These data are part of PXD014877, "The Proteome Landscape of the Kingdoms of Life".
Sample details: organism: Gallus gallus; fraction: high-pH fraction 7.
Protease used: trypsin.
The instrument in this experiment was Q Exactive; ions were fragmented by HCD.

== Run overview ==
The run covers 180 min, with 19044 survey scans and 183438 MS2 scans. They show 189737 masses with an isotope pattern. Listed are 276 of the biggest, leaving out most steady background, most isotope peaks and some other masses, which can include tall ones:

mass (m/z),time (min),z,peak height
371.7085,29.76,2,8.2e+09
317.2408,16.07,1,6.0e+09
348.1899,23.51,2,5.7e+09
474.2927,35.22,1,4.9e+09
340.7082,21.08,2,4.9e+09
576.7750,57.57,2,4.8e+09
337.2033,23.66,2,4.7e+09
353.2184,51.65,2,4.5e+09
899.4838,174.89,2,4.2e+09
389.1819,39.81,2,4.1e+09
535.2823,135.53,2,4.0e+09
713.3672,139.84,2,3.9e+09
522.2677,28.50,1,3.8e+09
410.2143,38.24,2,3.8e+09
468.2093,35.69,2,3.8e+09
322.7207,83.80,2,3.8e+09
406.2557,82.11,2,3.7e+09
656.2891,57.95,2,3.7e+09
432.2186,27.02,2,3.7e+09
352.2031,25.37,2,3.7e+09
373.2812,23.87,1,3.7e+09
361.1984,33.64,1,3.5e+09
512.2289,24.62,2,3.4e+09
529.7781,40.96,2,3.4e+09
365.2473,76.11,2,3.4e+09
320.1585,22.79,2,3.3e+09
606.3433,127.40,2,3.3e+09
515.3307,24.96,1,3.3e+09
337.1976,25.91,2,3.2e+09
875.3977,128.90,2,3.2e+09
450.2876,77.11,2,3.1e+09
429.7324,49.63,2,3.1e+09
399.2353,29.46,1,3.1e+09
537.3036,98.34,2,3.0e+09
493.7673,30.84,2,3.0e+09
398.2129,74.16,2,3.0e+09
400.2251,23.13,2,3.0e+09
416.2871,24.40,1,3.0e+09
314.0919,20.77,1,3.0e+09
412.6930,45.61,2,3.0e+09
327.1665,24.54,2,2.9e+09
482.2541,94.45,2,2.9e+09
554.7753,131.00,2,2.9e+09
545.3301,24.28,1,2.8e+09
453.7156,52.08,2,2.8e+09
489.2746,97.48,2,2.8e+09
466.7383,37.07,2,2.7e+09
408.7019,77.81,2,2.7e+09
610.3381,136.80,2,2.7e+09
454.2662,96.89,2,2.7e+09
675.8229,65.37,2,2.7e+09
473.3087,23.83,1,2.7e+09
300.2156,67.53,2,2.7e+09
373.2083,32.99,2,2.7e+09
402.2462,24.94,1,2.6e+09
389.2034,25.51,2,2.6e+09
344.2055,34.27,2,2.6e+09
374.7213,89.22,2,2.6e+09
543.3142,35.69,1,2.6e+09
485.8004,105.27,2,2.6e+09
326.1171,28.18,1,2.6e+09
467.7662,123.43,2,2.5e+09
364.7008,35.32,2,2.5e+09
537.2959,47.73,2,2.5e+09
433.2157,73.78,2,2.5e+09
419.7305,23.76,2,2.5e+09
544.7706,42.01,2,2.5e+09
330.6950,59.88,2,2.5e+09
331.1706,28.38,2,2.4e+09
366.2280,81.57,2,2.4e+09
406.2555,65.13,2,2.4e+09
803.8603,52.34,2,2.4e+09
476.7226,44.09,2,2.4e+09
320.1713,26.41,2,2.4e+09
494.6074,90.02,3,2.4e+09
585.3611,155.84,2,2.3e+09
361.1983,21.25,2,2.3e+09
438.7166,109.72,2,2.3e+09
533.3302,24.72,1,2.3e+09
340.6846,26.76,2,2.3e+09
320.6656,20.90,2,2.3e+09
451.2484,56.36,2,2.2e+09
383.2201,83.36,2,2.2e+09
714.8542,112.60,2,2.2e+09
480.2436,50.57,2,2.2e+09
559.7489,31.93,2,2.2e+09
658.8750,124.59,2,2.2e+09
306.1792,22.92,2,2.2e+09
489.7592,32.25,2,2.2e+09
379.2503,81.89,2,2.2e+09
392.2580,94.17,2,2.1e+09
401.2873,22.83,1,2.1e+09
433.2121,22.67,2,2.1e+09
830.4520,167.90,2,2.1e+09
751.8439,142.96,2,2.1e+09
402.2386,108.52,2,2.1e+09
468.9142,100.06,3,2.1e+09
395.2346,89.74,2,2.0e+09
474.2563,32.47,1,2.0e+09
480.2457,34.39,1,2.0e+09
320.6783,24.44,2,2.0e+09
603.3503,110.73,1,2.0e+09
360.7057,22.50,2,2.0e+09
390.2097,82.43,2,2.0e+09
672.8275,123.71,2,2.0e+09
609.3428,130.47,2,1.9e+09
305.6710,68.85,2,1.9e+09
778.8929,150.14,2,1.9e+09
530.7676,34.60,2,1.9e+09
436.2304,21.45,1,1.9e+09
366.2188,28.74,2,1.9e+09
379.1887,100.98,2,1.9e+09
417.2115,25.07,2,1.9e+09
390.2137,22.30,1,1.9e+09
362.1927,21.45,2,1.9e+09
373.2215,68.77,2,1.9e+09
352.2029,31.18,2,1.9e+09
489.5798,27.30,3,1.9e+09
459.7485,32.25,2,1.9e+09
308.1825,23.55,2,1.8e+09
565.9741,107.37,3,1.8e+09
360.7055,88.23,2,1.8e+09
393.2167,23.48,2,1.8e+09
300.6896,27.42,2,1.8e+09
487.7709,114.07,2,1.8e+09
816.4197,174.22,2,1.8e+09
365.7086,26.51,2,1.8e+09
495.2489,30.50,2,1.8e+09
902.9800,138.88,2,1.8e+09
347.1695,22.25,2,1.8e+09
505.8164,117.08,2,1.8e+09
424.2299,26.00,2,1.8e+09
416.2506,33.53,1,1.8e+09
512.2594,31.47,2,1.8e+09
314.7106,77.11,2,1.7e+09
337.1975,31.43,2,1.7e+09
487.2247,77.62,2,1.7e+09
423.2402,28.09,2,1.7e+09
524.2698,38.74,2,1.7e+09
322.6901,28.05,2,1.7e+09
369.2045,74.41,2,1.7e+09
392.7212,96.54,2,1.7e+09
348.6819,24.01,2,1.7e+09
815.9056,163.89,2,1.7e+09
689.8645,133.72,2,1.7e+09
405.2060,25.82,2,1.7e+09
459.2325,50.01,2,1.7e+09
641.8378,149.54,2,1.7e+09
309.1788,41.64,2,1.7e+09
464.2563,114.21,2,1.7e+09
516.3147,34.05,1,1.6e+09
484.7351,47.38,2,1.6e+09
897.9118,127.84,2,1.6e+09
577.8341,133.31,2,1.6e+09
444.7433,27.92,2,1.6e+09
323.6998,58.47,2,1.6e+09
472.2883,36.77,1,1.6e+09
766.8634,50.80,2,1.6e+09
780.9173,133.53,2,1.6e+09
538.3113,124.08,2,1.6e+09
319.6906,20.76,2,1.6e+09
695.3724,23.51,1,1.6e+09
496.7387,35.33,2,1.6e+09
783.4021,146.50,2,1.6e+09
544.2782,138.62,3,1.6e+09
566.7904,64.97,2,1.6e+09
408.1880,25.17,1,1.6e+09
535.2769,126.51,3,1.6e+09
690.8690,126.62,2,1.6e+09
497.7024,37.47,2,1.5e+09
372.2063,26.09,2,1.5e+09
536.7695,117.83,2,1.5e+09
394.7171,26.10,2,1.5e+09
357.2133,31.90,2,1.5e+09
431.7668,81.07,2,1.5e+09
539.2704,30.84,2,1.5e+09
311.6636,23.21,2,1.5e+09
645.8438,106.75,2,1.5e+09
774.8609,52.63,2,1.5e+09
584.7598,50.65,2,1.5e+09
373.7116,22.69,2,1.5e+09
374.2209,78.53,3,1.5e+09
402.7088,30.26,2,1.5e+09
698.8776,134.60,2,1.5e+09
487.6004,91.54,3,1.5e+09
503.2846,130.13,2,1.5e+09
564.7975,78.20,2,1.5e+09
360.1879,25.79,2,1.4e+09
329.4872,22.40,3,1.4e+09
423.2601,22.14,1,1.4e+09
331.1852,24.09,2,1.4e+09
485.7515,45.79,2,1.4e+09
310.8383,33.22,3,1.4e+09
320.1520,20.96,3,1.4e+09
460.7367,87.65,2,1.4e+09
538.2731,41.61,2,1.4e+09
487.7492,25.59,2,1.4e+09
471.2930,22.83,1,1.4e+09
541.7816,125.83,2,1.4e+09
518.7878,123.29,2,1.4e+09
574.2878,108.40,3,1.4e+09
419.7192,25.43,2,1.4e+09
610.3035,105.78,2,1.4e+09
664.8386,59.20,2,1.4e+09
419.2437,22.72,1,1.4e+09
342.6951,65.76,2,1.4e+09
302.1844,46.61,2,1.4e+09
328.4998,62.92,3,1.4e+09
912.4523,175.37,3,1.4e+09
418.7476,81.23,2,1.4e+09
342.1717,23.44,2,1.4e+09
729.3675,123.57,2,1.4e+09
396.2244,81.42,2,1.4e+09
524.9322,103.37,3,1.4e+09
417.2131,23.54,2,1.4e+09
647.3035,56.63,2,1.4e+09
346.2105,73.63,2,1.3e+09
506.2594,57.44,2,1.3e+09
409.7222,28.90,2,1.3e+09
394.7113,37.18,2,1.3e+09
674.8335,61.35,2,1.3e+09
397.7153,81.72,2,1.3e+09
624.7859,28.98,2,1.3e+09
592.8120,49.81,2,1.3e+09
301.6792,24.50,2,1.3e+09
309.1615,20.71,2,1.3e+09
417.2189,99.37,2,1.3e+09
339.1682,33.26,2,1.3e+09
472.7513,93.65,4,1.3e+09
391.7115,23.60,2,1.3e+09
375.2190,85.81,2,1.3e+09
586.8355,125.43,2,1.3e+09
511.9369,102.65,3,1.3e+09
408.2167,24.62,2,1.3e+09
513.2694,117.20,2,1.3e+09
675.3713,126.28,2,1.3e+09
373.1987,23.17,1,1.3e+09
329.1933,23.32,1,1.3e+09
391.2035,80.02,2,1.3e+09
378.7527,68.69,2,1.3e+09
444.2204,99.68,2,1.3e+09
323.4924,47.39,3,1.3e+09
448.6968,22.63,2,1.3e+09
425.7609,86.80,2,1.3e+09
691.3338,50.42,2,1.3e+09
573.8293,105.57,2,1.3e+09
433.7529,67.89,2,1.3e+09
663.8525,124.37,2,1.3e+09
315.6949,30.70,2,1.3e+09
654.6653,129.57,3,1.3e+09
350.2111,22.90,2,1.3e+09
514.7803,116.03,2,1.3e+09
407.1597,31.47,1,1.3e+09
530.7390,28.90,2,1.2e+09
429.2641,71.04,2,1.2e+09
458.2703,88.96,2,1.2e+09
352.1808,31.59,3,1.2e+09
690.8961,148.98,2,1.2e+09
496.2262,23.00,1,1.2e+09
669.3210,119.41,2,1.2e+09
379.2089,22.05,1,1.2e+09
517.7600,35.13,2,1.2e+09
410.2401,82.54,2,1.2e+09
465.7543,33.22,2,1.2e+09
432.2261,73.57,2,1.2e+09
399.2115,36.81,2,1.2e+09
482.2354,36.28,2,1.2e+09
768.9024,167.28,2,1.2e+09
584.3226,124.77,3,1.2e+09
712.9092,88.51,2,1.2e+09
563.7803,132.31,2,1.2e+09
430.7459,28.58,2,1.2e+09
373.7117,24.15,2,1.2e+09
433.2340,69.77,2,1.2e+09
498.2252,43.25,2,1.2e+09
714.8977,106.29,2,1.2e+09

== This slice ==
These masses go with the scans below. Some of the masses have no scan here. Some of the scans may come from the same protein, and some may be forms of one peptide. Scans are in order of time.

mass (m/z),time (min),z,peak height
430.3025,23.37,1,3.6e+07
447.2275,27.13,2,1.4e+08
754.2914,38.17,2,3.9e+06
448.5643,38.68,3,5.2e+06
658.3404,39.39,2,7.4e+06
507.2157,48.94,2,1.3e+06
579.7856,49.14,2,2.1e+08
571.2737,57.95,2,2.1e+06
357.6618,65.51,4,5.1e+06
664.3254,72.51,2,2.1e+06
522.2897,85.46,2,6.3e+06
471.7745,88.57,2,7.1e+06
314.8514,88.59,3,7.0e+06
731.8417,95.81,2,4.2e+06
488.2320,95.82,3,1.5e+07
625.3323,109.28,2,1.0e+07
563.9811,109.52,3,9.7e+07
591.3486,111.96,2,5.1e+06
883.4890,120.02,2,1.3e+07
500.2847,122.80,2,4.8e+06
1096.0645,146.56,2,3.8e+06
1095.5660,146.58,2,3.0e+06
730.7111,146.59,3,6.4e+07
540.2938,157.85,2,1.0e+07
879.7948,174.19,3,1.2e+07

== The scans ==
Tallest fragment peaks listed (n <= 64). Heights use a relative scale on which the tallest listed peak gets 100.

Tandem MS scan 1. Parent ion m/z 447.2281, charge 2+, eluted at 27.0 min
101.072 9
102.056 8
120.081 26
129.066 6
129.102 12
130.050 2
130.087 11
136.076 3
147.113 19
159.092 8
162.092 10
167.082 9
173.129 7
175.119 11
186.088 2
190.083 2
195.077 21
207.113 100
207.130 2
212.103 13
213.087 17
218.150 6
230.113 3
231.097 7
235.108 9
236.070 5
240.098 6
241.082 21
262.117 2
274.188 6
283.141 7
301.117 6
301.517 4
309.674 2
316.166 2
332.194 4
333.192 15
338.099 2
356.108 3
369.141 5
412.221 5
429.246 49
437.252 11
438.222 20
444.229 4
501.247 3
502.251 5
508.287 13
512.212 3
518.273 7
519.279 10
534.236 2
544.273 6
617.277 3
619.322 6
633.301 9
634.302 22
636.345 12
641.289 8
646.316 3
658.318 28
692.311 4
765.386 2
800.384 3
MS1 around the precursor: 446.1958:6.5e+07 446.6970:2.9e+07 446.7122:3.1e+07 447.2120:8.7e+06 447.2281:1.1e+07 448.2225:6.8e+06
Peak labels:
- y1, 175.119
- y2, 274.188
- y3, 437.252
- y4, 508.287
- y5, 636.345
- y6, 765.386
- y5-NH3, 619.322
- b2-H2O, 240.098
- b2-NH3, 241.082
- b3-NH3, 369.141
- a1, 101.072
- a2, 230.113
- prec-H2O++, 438.222
- immonium E, 102.056
- immonium Y, 136.076
Top hit: QEQAYVR (confidence 99%)
From: Coiled-coil-helix-coiled-coil-helix domain containing 3 (CHCHD3, A0A8V0XGC0)

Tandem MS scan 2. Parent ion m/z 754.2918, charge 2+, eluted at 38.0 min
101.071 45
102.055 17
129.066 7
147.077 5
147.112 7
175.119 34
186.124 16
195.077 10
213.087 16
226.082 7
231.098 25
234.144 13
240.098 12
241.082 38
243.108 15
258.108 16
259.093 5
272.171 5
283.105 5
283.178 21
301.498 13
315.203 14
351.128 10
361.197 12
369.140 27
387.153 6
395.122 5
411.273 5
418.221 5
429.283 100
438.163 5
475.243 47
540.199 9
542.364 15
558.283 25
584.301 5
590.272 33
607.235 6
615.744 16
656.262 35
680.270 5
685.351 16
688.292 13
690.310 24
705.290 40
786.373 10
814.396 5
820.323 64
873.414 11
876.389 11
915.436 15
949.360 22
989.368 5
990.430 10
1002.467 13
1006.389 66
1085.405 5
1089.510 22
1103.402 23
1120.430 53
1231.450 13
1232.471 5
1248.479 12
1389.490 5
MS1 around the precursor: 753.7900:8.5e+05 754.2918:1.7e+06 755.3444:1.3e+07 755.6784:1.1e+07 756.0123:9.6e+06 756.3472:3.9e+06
Peak labels:
- y1, 175.119
- y2, 361.197
- y3, 418.221
- y4, 475.243
- y5, 590.272
- y6, 705.290
- y7, 820.323
- y8, 949.360
- y9, 1006.389
- y10, 1120.430
- y11, 1248.479
- b2, 259.093
- b3, 387.153
- y9-NH3, 989.368
- y10-NH3, 1103.402
- y11-NH3, 1231.450
- y11-H2O++, 615.744
- y12-H2O++, 680.270
- b2-H2O, 241.082
- b3-H2O, 369.140
- b5-H2O, 540.199
- a1, 102.055
- a2, 231.098
- int(EQ-H2O), 240.098
- int(QN), 243.108
- int(EQ), 258.108
- immonium Q, 101.071
Top hit: EEQNGEDDDGGWR picked at isotope +1 (confidence 99%)
From: GRB10 interacting GYF protein 2 (GIGYF2, A0A8V0ZQ70)

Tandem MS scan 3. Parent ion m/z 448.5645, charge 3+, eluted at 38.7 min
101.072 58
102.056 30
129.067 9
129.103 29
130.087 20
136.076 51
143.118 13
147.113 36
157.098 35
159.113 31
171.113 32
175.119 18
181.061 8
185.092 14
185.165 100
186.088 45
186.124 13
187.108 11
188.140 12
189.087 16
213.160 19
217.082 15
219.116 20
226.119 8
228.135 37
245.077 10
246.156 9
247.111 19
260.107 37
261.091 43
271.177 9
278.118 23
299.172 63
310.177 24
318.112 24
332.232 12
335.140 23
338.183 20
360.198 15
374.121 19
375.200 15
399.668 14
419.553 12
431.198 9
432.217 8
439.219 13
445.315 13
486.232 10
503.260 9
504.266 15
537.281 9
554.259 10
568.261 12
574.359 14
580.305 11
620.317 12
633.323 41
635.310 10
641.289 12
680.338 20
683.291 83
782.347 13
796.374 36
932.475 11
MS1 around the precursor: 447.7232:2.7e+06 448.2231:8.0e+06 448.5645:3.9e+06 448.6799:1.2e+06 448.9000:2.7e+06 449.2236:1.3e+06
Peak labels:
- y1, 147.113
- y2, 332.232
- y3, 445.315
- y4, 574.359
- y7, 932.475
- y10++, 580.305
- y11+++, 419.553
- b2, 185.092
- b7, 641.289
- y1-H2O, 129.103
- y1-NH3, 130.087
- y11-NH3++, 620.317
- a2, 157.098
- immonium E, 102.056
Top hit: SPGAVNDEELK(cam)K (confidence 40%)
From: Coiled-coil-helix-coiled-coil-helix domain containing 3 (CHCHD3, A0A8V0XGC0), if the peptide is right

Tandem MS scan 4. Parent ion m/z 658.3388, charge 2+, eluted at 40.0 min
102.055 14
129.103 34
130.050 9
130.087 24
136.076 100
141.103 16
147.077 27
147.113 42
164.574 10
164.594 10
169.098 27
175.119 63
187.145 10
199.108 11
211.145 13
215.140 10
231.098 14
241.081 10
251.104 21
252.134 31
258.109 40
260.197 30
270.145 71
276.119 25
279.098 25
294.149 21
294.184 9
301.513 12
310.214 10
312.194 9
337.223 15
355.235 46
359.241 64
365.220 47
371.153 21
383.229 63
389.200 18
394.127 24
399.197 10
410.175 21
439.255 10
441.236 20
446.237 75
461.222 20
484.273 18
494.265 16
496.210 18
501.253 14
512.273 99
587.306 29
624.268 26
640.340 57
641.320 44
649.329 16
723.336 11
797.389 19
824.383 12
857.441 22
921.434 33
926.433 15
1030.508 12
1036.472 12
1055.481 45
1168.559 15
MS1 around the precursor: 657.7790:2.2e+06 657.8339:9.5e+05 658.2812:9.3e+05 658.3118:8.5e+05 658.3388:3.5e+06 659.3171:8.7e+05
Peak labels:
- y1, 147.113
- y2, 260.197
- b8, 797.389
- b8++, 399.197
- b9, 926.433
- b10, 1055.481
- b11, 1168.559
- y1-H2O, 129.103
- y1-NH3, 130.087
- y4-NH3, 501.253
- prec-NH3++, 649.329
- immonium E, 102.055
Top hit: RSPGAVNDEELK picked at isotope +1 (confidence 70%)
From: Coiled-coil-helix-coiled-coil-helix domain containing 3 (CHCHD3, A0A8V0XGC0), if the peptide is right

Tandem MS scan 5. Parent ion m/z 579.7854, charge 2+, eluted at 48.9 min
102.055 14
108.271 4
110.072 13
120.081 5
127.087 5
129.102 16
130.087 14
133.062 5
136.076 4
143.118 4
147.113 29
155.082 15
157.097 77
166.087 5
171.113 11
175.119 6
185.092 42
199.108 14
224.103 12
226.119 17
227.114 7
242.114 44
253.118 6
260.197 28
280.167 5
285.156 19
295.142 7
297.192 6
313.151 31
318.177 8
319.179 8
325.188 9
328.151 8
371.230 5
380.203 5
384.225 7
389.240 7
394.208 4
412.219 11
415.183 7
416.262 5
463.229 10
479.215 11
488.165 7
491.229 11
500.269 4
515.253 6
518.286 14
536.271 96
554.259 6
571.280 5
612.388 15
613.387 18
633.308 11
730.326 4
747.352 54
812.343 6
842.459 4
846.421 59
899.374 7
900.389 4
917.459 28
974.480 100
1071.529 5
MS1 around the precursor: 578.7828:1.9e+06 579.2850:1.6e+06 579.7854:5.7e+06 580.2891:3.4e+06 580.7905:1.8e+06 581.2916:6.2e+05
Peak labels:
- y1, 147.113
- y2, 260.197
- y3, 389.240
- y4, 518.286
- y5, 633.308
- y6, 747.352
- y7, 846.421
- y8, 917.459
- y9, 974.480
- y10, 1071.529
- y10++, 536.271
- b2, 185.092
- b3, 242.114
- b4, 313.151
- b5, 412.219
- b9, 899.374
- y1-H2O, 129.102
- y1-NH3, 130.087
- y3-H2O, 371.230
- y4-H2O, 500.269
- y6-NH3, 730.326
- b3-H2O, 224.103
- b4-H2O, 295.142
- b5-H2O, 394.208
- a2, 157.097
- a4, 285.156
- a5, 384.225
- int(PG-CO), 127.087
- int(AV-CO), 143.118
- int(PG), 155.082
- int(AV), 171.113
- int(PGA), 226.119
- int(PGAV), 325.188
- int(NDEE), 488.165
- int(PGAVND), 554.259
- immonium E, 102.055
Top hit: SPGAVNDEELK (confidence 99%)
From: Coiled-coil-helix-coiled-coil-helix domain containing 3 (CHCHD3, A0A8V0XGC0)

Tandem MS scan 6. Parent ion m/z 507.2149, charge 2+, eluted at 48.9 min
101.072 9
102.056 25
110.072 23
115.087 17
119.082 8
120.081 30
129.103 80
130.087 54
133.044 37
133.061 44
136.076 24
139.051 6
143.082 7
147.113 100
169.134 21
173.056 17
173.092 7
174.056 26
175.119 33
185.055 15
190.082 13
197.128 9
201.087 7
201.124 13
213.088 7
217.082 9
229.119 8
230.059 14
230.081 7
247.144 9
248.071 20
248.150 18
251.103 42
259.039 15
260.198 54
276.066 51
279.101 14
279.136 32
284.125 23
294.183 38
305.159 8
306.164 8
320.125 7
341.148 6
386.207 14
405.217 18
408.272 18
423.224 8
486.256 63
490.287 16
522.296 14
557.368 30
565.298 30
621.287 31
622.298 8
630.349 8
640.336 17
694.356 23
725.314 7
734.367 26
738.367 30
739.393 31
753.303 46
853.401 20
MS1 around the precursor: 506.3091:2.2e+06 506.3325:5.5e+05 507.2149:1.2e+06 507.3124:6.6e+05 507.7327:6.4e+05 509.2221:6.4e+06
Peak labels:
- y1, 147.113
- y2, 294.183
- y3, 423.224
- y4, 522.296
- y6, 738.367
- y7, 853.401
- b2, 276.066
- y1-H2O, 129.103
- y1-NH3, 130.087
- y3-H2O, 405.217
- a1, 133.044
- a2, 248.071
- immonium E, 102.056
- immonium F, 120.081
Top hit: C(cam)DSEVEFK (confidence 99%)
From: Apolipoprotein B (APOB, A0A8V0XV56)

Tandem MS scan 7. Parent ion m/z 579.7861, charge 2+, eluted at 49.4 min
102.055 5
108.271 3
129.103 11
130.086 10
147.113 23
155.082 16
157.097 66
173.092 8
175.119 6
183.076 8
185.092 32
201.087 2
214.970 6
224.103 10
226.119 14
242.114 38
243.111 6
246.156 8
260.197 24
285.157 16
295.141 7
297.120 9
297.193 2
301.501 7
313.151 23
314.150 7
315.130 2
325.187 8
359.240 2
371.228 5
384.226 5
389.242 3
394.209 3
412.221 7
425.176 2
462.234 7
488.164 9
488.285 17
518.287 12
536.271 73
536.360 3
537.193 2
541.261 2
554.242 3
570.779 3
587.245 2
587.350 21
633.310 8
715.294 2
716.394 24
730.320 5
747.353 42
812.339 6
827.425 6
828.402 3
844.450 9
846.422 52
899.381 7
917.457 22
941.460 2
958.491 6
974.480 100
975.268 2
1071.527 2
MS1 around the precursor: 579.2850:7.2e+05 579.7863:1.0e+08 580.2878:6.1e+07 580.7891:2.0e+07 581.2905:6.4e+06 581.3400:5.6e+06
The same precursor as scan 5. Recurring here: scan 5's y4, y5, y6, y7, y8, y9, y10 and y10++.
Peak labels:
- y1, 147.113
- y2, 260.197
- y3, 389.242
- y4, 518.287
- y5, 633.310
- y6, 747.353
- y7, 846.422
- y8, 917.457
- y9, 974.480
- y10, 1071.527
- y10++, 536.271
- b2, 185.092
- b3, 242.114
- b4, 313.151
- b5, 412.221
- b9, 899.381
- y1-H2O, 129.103
- y1-NH3, 130.086
- y3-H2O, 371.228
- y6-NH3, 730.320
- b3-H2O, 224.103
- b4-H2O, 295.141
- b5-H2O, 394.209
- a2, 157.097
- a4, 285.157
- a5, 384.226
- prec-H2O++, 570.779
- int(PG), 155.082
- int(PGA), 226.119
- int(PGAV), 325.187
- int(NDEE), 488.164
- immonium E, 102.055
Top hit: SPGAVNDEELK (confidence 99%)
From: Coiled-coil-helix-coiled-coil-helix domain containing 3 (CHCHD3, A0A8V0XGC0)
Another precursor seems to contribute: EANQEVEIAR (2+, m/z 579.79): y1 175.119, b2 201.087, y2 246.156, b3 315.130, y3 359.240, y4 488.285, y5 587.350, y6 716.394, y7 844.450, y8 958.491

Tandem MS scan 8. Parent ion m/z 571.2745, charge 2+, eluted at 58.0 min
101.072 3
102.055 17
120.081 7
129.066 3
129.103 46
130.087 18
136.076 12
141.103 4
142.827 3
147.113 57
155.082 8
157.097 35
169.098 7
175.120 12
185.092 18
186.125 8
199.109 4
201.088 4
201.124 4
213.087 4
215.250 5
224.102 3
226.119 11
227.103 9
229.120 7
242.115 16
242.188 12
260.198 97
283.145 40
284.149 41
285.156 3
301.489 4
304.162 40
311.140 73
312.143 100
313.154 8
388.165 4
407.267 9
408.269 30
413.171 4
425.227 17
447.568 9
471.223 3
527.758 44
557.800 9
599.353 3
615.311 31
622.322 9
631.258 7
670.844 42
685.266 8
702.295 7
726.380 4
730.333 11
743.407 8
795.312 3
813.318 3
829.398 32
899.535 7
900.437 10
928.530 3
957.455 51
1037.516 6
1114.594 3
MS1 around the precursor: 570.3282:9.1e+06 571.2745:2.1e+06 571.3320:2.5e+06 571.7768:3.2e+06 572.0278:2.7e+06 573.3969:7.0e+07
Against scan 5, the neutral mass is about 17.02 Da lighter. Recurring here: scan 5's b2, b3, b4, y1 and y2. Moved by the same mass, divided by the ion's charge: that scan's y6 to 730.333, y7 to 829.398, y8 to 900.437, y9 to 957.455, y10++ to 527.758.
Peak labels:
- y1, 147.113
- y2, 260.198
- y6, 730.333
- y7, 829.398
- y8, 900.437
- y9, 957.455
- y10++, 527.758
- b2, 185.092
- b3, 242.115
- b4, 313.154
- y1-H2O, 129.103
- y1-NH3, 130.087
- y2-H2O, 242.188
- b3-H2O, 224.102
- a2, 157.097
- a4, 285.156
- int(PGA), 226.119
- immonium E, 102.055
Top hit: SPGAVN(-nh3)DEELK (confidence 70%)
From: Coiled-coil-helix-coiled-coil-helix domain containing 3 (CHCHD3, A0A8V0XGC0), if the peptide is right

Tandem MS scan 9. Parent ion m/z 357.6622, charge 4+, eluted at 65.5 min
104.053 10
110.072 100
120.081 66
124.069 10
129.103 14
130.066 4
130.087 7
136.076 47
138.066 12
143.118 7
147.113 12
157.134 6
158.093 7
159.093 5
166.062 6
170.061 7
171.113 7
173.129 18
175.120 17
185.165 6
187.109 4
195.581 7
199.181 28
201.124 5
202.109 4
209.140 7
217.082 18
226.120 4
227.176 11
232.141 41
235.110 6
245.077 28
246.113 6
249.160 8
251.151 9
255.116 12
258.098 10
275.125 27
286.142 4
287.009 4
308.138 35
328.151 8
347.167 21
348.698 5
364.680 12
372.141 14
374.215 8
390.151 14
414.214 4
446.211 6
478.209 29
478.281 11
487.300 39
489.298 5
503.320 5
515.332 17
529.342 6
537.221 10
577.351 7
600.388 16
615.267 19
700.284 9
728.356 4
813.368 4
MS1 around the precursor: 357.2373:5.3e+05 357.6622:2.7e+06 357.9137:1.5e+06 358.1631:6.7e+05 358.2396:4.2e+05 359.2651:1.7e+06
Peak labels:
- y1, 175.120
- y2, 232.141
- y3, 347.167
- y4, 478.209
- y5, 615.267
- y5++, 308.138
- y6, 728.356
- y6++, 364.680
- y7++, 446.211
- b2, 275.125
- b2++, 138.066
- b3, 390.151
- b3++, 195.581
- b4, 537.221
- b5, 700.284
- b6, 813.368
- y1-NH3, 158.093
- b3-H2O, 372.141
- int(LH), 251.151
- int(YLH), 414.214
- immonium M, 104.053
- immonium H, 110.072
- immonium F, 120.081
- immonium Y, 136.076
Top hit: HHDFYLHMDGR (confidence 99%)
From: ATP-binding cassette sub-family D member 3 (ABCD3, Q5F4B9)

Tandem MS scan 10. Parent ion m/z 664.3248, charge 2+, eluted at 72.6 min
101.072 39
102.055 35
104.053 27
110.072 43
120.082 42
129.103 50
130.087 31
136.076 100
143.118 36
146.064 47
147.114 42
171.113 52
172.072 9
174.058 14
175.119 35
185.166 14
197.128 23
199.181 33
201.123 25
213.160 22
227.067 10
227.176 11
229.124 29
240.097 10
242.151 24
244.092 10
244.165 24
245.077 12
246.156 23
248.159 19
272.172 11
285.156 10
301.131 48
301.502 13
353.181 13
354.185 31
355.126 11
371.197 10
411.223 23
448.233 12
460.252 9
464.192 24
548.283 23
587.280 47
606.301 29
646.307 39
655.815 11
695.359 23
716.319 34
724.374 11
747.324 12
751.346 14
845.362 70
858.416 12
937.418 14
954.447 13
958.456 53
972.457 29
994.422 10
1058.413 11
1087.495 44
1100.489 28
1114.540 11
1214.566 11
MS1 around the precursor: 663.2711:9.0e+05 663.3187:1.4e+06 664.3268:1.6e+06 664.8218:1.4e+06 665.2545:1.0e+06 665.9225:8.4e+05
Peak labels:
- y1, 147.114
- y2, 248.159
- y3, 411.223
- y4, 548.283
- y5, 695.359
- y6, 858.416
- y7, 972.457
- y10, 1214.566
- b2, 171.113
- b3, 285.156
- y1-H2O, 129.103
- y1-NH3, 130.087
- y7-H2O, 954.447
- a2, 143.118
- prec-NH3++, 655.815
- immonium H, 110.072
- immonium F, 120.082
- immonium Y, 136.076
Top hit: LGNANYFHYTK (confidence 99%)
From: Unconventional myosin-Va (MYO5A, Q02440)
Another precursor seems to contribute: AAVELEEPEDAR (2+, m/z 664.82): y1 175.119, b3 242.151, y2 246.156, y5 587.280, y6 716.319, y7 845.362, y9 1087.495

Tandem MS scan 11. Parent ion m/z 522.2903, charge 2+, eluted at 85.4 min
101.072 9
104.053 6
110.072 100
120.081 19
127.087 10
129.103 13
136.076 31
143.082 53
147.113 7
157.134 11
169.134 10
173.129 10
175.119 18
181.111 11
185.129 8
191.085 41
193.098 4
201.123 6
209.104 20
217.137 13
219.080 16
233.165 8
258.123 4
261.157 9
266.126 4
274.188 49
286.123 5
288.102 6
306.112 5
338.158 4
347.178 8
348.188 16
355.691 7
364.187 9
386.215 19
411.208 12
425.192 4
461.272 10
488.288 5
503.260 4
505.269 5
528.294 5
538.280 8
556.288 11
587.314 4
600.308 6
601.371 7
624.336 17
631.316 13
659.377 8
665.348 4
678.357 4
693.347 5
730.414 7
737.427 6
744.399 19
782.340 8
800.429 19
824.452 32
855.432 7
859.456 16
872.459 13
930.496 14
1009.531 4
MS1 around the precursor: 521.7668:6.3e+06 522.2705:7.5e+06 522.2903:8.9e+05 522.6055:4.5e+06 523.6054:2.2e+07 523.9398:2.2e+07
Peak labels:
- y1, 175.119
- y4, 488.288
- y5, 601.371
- y6, 730.414
- y7, 859.456
- y8, 930.496
- b2, 185.129
- a2, 157.134
Top hit: IAEELALER (confidence 85%)
From: Coiled-coil-helix-coiled-coil-helix domain containing 3 (CHCHD3, A0A8V0XGC0)
Another precursor seems to contribute: HAFSLHQLQNDVR (3+, m/z 522.27): b2 209.104, y2 274.188, y4 503.260, b5 556.288, y5 631.316, b6 693.347, y6 744.399, y7 872.459

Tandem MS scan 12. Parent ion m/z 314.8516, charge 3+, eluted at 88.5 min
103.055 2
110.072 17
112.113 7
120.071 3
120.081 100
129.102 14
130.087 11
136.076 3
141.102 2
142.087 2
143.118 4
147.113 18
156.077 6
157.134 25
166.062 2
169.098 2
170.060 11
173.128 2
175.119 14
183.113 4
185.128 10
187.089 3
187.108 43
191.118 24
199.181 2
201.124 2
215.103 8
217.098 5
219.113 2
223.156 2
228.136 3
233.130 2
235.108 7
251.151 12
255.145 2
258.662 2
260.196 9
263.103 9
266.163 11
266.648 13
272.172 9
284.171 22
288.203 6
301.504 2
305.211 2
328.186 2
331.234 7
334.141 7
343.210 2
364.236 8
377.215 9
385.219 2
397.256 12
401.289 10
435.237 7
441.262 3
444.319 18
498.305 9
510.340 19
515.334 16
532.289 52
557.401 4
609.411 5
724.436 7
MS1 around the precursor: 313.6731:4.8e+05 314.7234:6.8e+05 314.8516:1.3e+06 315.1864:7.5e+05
Peak labels:
- y1, 147.113
- y2, 284.171
- y3, 397.256
- y4, 510.340
- y5, 609.411
- y5++, 305.211
- y6, 724.436
- b2, 219.113
- b3, 334.141
- y1-H2O, 129.102
- y1-NH3, 130.087
- y2-H2O, 266.163
- a2, 191.118
- int(DVI), 328.186
- int(ILH), 364.236
- immonium H, 110.072
- immonium F, 120.081
Top hit: AFDVILHK (confidence 99%)
From: GRB10 interacting GYF protein 2 (GIGYF2, A0A8V0ZQ70)

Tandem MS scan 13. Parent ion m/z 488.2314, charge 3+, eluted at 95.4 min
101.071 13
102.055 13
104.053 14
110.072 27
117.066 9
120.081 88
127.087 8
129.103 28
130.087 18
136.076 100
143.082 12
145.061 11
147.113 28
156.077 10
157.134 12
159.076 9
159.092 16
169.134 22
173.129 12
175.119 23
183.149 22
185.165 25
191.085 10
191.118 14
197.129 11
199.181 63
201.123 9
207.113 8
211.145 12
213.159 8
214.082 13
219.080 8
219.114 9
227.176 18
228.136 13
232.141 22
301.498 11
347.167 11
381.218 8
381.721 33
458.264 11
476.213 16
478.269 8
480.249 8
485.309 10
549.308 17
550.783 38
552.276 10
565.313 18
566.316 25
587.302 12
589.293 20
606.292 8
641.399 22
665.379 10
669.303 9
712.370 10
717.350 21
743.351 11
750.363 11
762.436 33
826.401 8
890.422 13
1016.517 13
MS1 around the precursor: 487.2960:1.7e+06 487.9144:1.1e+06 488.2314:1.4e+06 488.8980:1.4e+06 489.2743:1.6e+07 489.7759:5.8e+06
Peak labels:
- y1, 147.113
- y5, 606.292
- y6, 743.351
- y7, 890.422
- y9++, 550.783
- b2, 145.061
- y1-H2O, 129.103
- y1-NH3, 130.087
- b3-H2O, 214.082
- a2, 117.066
- immonium Q, 101.071
- immonium E, 102.055
- immonium M, 104.053
- immonium H, 110.072
- immonium F, 120.081
Top hit: GSSMPLFHEAMQK (confidence 99%)
From: GRB10 interacting GYF protein 2 (GIGYF2, A0A8V0ZQ70)

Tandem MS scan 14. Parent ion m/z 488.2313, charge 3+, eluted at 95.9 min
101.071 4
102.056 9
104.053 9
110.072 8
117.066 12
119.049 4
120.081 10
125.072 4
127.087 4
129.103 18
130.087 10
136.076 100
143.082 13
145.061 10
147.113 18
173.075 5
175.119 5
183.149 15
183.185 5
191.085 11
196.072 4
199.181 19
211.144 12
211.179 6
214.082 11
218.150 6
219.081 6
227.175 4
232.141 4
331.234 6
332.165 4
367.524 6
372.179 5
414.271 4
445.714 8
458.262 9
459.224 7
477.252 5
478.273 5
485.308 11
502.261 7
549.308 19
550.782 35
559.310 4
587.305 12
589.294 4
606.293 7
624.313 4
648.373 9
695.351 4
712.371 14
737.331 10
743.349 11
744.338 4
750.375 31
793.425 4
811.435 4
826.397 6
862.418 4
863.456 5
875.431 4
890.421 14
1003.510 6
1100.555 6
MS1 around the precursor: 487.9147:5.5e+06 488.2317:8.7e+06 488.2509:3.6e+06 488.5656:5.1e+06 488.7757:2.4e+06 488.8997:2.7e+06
The same precursor as scan 13. The peaks in common include that scan's b2, y1, y5, y6, y7 and y9++.
Peak labels:
- y1, 147.113
- y4, 477.252
- y5, 606.293
- y6, 743.349
- y6++, 372.179
- y7, 890.421
- y7++, 445.714
- y8, 1003.510
- y8++, 502.261
- y9, 1100.555
- y9++, 550.782
- b2, 145.061
- y1-H2O, 129.103
- y1-NH3, 130.087
- b3-H2O, 214.082
- a2, 117.066
- int(PLFHE), 624.313
- int(PLFHEA), 695.351
- immonium Q, 101.071
- immonium E, 102.056
- immonium M, 104.053
- immonium H, 110.072
- immonium F, 120.081
Top hit: GSSMPLFHEAMQK (confidence 99%)
From: GRB10 interacting GYF protein 2 (GIGYF2, A0A8V0ZQ70)

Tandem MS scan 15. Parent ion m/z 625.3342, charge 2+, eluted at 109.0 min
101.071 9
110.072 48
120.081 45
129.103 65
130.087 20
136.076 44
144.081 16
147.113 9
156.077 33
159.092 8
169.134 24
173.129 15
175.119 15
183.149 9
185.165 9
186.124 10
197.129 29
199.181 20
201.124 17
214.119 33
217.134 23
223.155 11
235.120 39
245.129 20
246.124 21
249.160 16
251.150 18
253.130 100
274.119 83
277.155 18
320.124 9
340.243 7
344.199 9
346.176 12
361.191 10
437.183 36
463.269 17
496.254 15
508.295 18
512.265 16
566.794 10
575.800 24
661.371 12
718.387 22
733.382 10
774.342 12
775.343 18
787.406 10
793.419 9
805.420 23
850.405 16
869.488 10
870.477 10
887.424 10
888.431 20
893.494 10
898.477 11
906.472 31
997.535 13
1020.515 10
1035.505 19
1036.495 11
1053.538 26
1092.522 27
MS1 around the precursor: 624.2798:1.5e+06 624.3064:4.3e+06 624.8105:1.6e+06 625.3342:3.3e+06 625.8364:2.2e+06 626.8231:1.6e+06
Peak labels:
- y1, 156.077
- y2, 253.130
- y4, 463.269
- y6, 661.371
- y7, 718.387
- y8, 805.420
- y9, 906.472
- y10, 1053.538
- y11++, 575.800
- b2, 197.129
- b3, 344.199
- b8, 787.406
- b10, 997.535
- y2-H2O, 235.120
- y11-H2O++, 566.794
- a2, 169.134
- int(PFT), 346.176
- immonium H, 110.072
- immonium F, 120.081
Top hit: VPFTSGPTPLPH (confidence 99%)
From: GRB10 interacting GYF protein 2 (GIGYF2, A0A8V0ZQ70)

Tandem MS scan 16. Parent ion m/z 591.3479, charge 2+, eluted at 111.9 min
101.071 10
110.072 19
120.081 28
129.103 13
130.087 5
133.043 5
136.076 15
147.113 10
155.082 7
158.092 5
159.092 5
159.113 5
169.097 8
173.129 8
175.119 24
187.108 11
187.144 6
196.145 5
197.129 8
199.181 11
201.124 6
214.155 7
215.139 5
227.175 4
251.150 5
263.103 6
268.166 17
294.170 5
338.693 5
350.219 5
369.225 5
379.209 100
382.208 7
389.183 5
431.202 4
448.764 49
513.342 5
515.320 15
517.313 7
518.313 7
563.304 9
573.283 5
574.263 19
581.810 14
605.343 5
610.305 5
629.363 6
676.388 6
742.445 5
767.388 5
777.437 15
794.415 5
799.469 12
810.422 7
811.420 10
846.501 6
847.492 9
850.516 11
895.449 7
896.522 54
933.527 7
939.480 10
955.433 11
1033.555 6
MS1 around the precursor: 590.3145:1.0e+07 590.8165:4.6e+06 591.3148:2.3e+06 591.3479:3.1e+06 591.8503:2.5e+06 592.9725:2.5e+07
Peak labels:
- y1, 147.113
- y5, 515.320
- y6, 629.363
- y7, 742.445
- y8, 799.469
- y9, 896.522
- y9++, 448.764
- b2, 187.108
- y1-H2O, 129.103
- y1-NH3, 130.087
- y2-NH3, 201.124
- b2-H2O, 169.097
- b3-H2O, 268.166
- a2, 159.113
- int(PGLN), 382.208
Top hit: VSVPGLNPISAK (confidence 99%)
From: Apolipoprotein B (APOB, A0A8V0XV56)
Another precursor seems to contribute: HIVVSC(cam)AAGVTISSIEK (3+, m/z 590.99): b2 251.150, b3 350.219, y5 563.304, y6 676.388, b7 767.388, y7 777.437, b9 895.449, y9 933.527

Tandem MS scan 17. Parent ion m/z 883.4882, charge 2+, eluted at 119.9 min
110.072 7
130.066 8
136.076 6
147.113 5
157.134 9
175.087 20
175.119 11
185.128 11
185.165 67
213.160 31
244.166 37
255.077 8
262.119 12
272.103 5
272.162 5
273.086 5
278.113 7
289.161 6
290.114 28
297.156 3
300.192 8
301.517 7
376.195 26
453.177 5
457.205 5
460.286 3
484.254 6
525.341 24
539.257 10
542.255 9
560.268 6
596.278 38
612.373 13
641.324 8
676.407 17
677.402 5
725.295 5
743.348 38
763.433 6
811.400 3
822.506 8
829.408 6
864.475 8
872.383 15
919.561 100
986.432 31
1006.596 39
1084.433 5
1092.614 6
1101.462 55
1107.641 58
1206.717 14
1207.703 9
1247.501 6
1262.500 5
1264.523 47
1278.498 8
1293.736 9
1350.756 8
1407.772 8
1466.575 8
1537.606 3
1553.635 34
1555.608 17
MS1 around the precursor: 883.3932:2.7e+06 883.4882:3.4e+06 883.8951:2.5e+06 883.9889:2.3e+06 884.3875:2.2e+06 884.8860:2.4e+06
Peak labels:
- y1, 147.113
- y2, 244.166
- y5, 525.341
- y6, 612.373
- y8, 822.506
- y9, 919.561
- y9++, 460.286
- y10, 1006.596
- y11, 1107.641
- y12, 1206.717
- y13, 1293.736
- y14, 1350.756
- y15, 1407.772
- b2, 185.128
- b3, 272.162
- b7, 560.268
- b7-H2O, 542.255
- b8-H2O, 641.324
- b10-H2O, 829.408
- a2, 157.134
Top hit: ALSSGGSVTSPPLSPALPK (confidence 99%)
From: GRB10 interacting GYF protein 2 (GIGYF2, A0A8V0ZQ70)

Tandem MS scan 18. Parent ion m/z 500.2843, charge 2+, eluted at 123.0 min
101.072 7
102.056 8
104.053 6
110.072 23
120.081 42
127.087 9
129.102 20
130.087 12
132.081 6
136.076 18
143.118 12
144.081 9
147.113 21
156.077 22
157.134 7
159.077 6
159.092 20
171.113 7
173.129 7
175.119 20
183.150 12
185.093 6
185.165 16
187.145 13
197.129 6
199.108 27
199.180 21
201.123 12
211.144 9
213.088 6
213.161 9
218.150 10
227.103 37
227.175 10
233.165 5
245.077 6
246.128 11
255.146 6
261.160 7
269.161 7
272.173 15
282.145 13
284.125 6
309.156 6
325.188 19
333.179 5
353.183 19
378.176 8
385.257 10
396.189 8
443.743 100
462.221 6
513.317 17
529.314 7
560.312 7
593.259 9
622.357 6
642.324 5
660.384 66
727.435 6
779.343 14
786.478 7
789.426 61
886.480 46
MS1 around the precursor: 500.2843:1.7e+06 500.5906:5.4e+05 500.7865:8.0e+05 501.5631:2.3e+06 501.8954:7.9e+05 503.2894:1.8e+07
Peak labels:
- y1, 175.119
- y2, 272.173
- y3, 385.257
- y4, 513.317
- y5, 660.384
- y6, 789.426
- y7, 886.480
- y7++, 443.743
- b2, 211.144
- y2-NH3, 255.146
- a2, 183.150
- int(PE-CO), 199.108
- int(PE), 227.103
- immonium Q, 101.072
- immonium E, 102.056
- immonium F, 120.081
Top hit: IPEFQLPR (confidence 99%)
From: Apolipoprotein B (APOB, A0A8V0XV56)

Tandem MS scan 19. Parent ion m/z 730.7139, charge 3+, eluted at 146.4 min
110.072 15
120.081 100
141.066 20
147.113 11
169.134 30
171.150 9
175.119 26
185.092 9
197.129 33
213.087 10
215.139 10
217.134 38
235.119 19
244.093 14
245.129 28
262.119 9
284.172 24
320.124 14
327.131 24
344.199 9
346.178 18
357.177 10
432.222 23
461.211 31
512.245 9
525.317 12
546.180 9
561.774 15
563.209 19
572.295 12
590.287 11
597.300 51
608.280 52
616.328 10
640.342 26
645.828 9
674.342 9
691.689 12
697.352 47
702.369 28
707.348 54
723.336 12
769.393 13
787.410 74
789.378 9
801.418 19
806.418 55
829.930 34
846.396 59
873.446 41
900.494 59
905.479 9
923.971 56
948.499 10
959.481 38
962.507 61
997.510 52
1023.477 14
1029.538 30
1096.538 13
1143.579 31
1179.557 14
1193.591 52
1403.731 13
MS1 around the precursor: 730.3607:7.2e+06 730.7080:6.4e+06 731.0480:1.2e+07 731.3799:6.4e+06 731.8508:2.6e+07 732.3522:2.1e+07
Compared with scan 15, this peptide measures about 940.47 Da heavier. The peaks in common include scan 15's b2 and b3. Shifted by that mass: that scan's y1 to 1096.538 (y9 here), y2 to 1193.591 (y10 here), y4 to 1403.731 (y12 here).
Peak labels:
- y1, 175.119
- y3, 432.222
- y6, 789.378
- y7, 846.396
- y8, 959.481
- y9, 1096.538
- y10, 1193.591
- y10++, 597.300
- y12, 1403.731
- y12++, 702.369
- y14++, 801.418
- y15++, 829.930
- y16++, 873.446
- y17++, 923.971
- y18++, 997.510
- b2, 197.129
- b3, 344.199
- b12++, 616.328
- b8-H2O, 769.393
- a2, 169.134
- int(PF-CO), 217.134
- int(PH), 235.119
- int(DQ), 244.093
- int(PF), 245.129
- int(PFT), 346.178
- int(LDQ), 357.177
- immonium H, 110.072
- immonium F, 120.081
Top hit: VPFTSGPTPLPHLGELDQER (confidence 99%)
From: GRB10 interacting GYF protein 2 (GIGYF2, A0A8V0ZQ70)

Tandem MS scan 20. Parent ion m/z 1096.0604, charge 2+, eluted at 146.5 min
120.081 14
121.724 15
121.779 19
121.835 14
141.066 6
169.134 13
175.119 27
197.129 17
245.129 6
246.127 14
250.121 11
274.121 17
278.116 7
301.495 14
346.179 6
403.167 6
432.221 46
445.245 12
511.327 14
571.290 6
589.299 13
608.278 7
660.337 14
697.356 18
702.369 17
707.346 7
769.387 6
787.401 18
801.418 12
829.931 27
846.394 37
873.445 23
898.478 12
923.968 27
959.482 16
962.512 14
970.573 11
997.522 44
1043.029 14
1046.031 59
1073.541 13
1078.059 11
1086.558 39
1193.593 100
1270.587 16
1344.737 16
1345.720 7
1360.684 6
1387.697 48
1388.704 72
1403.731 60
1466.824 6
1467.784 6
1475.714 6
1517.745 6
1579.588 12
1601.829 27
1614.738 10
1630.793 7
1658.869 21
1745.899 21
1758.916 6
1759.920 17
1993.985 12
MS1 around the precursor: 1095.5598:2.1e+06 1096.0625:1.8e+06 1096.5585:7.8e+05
Peak labels:
- y1, 175.119
- y3, 432.221
- y5, 660.337
- y7, 846.394
- y8, 959.482
- y10, 1193.593
- y12, 1403.731
- y12++, 702.369
- y14, 1601.829
- y14++, 801.418
- y15++, 829.931
- y16, 1745.899
- y16++, 873.445
- y17++, 923.968
- y18, 1993.985
- y19++, 1046.031
- b2, 197.129
- b4, 445.245
- b6, 589.299
- b8, 787.401
- b13, 1344.737
- b17, 1758.916
- b6-H2O, 571.290
- b8-H2O, 769.387
- a2, 169.134
- prec-H2O++, 1086.558
- int(PF), 245.129
- int(PFT), 346.179
- immonium F, 120.081
- b17 isotope, 1759.920
Top hit: VPFTSGPTPLPHLGELDQER picked at isotope +1 (confidence 99%)
From: GRB10 interacting GYF protein 2 (GIGYF2, A0A8V0ZQ70)

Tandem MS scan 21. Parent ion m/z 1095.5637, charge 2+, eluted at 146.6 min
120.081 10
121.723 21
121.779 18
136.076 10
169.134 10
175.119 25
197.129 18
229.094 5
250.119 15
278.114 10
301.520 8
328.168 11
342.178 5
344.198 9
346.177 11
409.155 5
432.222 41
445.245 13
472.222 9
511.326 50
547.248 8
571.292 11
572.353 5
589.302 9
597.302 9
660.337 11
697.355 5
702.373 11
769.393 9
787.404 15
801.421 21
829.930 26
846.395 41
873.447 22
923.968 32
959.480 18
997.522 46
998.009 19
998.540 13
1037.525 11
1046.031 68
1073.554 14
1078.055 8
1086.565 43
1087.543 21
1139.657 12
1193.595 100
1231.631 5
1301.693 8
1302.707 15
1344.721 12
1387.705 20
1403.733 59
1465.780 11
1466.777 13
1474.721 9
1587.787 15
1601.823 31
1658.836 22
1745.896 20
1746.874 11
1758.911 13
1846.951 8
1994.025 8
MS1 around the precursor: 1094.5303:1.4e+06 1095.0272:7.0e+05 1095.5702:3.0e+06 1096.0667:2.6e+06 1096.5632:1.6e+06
Same neutral mass as scan 19, at another charge and at about the same time. The peaks in common include scan 19's y10, y10++, y12, y12++, y14++, y15++, y16++ and y17++.
Peak labels:
- y1, 175.119
- y3, 432.222
- y4, 547.248
- y5, 660.337
- y7, 846.395
- y8, 959.480
- y10, 1193.595
- y10++, 597.302
- y12, 1403.733
- y12++, 702.373
- y14, 1601.823
- y14++, 801.421
- y15, 1658.836
- y15++, 829.930
- y16, 1745.896
- y16++, 873.447
- y17, 1846.951
- y17++, 923.968
- y18, 1994.025
- y19++, 1046.031
- b2, 197.129
- b3, 344.198
- b4, 445.245
- b6, 589.302
- b8, 787.404
- b13, 1344.721
- b17, 1758.911
- y19-NH3++, 1037.525
- b6-H2O, 571.292
- b8-H2O, 769.393
- a2, 169.134
- prec-H2O++, 1086.565
- int(PFT-H2O), 328.168
- int(PFT), 346.177
- immonium F, 120.081
Top hit: VPFTSGPTPLPHLGELDQER (confidence 99%)
From: GRB10 interacting GYF protein 2 (GIGYF2, A0A8V0ZQ70)

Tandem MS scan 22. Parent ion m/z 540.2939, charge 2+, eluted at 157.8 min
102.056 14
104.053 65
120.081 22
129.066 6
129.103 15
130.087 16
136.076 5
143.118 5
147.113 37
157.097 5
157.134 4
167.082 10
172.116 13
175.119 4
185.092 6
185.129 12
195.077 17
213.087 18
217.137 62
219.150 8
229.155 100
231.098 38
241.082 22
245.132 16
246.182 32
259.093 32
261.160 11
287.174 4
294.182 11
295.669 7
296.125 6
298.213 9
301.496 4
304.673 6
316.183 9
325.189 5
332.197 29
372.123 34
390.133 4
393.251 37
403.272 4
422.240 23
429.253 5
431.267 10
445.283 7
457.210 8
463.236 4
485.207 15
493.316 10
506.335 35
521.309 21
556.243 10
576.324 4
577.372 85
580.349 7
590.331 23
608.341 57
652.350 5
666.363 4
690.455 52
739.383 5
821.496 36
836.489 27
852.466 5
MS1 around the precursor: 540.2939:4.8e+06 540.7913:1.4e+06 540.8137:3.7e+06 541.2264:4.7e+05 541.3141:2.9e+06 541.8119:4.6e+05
Peak labels:
- y1, 147.113
- y2, 246.182
- y3, 393.251
- y4, 506.335
- y5, 577.372
- y6, 690.455
- y7, 821.496
- b2, 259.093
- b3, 390.133
- y1-H2O, 129.103
- y1-NH3, 130.087
- y2-NH3, 229.155
- b2-H2O, 241.082
- b3-H2O, 372.123
- b4-H2O, 485.207
- b5-H2O, 556.243
- a1, 102.056
- a2, 231.098
- int(LA-CO), 157.134
- int(LA), 185.129
- int(ML-CO), 217.137
- int(ML), 245.132
- int(LF), 261.160
- int(LAL), 298.213
- int(ALF), 332.197
- int(MLAL), 429.253
- int(ALFV), 431.267
- int(LALF), 445.283
- immonium M, 104.053
- immonium F, 120.081
Top hit: EEMLALFVK (confidence 99%)
From: GRB10 interacting GYF protein 2 (GIGYF2, A0A8V0ZQ70)

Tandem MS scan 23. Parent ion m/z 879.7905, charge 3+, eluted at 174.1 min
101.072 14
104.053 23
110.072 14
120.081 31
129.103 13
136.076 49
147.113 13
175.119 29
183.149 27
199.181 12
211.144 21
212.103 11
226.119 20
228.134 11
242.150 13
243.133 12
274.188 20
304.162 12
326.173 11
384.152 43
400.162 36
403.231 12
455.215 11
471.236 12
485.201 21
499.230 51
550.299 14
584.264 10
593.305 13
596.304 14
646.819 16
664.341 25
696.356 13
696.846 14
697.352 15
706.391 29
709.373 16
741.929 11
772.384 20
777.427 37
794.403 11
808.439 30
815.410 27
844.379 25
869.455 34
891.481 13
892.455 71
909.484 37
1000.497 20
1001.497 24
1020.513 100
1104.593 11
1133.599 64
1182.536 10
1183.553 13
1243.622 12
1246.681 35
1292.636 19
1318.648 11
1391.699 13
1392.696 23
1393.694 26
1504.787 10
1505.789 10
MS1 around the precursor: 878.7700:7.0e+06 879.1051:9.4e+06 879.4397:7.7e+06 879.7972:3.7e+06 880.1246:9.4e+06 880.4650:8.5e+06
Peak labels:
- y1, 175.119
- y2, 274.188
- y3, 403.231
- y4, 550.299
- y5, 664.341
- y6, 777.427
- y7, 892.455
- y8, 1020.513
- y9, 1133.599
- y10, 1246.681
- b3, 400.162
- b4, 499.230
- b6, 709.373
- b7, 808.439
- b8, 909.484
- b12, 1292.636
- b12++, 646.819
- b13, 1391.699
- b13++, 696.356
- b14, 1504.787
- b8-H2O, 891.481
- a4, 471.236
- int(PL-CO), 183.149
- int(PL), 211.144
- int(PN), 212.103
- int(LN), 228.134
- int(IQ), 242.150
- int(PNGD), 384.152
- int(PNGDVL), 596.304
- immonium Q, 101.072
- immonium H, 110.072
- immonium F, 120.081
- b14 isotope, 1505.789
Top hit: FDHVPLVTPNGDVLIQDLNFEVR (confidence 99%)
From: ATP-binding cassette sub-family D member 3 (ABCD3, Q5F4B9)

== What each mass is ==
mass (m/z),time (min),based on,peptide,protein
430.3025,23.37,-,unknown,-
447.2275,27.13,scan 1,QEQAYVR,CHCHD3
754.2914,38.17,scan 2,EEQNGEDDDGGWR picked at isotope +1,GIGYF2
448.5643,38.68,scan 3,SPGAVNDEELK(cam)K (only a guess),"CHCHD3, if the peptide is right"
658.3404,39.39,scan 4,RSPGAVNDEELK picked at isotope +1 (uncertain),"CHCHD3, if the peptide is right"
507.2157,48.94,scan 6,C(cam)DSEVEFK,APOB
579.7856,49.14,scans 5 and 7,SPGAVNDEELK,CHCHD3
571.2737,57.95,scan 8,SPGAVN(-nh3)DEELK (uncertain),"CHCHD3, if the peptide is right"
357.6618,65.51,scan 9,HHDFYLHMDGR,ABCD3
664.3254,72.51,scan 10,LGNANYFHYTK,MYO5A
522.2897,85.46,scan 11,IAEELALER,CHCHD3
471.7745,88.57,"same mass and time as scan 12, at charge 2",AFDVILHK,GIGYF2
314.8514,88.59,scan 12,AFDVILHK,GIGYF2
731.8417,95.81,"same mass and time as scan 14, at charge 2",GSSMPLFHEAMQK,GIGYF2
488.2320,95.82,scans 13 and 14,GSSMPLFHEAMQK,GIGYF2
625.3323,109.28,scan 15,VPFTSGPTPLPH,GIGYF2
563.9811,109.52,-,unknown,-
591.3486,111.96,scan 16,VSVPGLNPISAK,APOB
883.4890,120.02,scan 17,ALSSGGSVTSPPLSPALPK,GIGYF2
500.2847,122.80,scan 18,IPEFQLPR,APOB
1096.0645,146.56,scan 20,VPFTSGPTPLPHLGELDQER picked at isotope +1,GIGYF2
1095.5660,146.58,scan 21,VPFTSGPTPLPHLGELDQER,GIGYF2
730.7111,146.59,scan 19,VPFTSGPTPLPHLGELDQER,GIGYF2
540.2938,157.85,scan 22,EEMLALFVK,GIGYF2
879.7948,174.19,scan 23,FDHVPLVTPNGDVLIQDLNFEVR,ABCD3

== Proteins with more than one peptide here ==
- Scans 1, 5, 7 and 11: 3 peptides of Coiled-coil-helix-coiled-coil-helix domain containing 3 (CHCHD3, A0A8V0XGC0). These scans cover residues 52-62, 65-73 and 87-93 of its 246 residues. Scans 3, 4 and 8 may belong here too.
- Scans 2, 12, 13, 14, 15, 17, 19, 20, 21 and 22: 7 peptides of GRB10 interacting GYF protein 2 (GIGYF2, A0A8V0ZQ70). These scans cover residues 17-35, 46-54, 208-220, 518-530, 585-604 and 805-812 of its 1306 residues.
- Scans 6, 16 and 18: 3 peptides of Apolipoprotein B (APOB, A0A8V0XV56). These scans cover residues 178-185, 635-646 and 2729-2736 of its 4631 residues.
- Scans 9 and 23: 2 peptides of ATP-binding cassette sub-family D member 3 (ABCD3, Q5F4B9). These scans cover residues 443-465 and 633-643 of its 660 residues.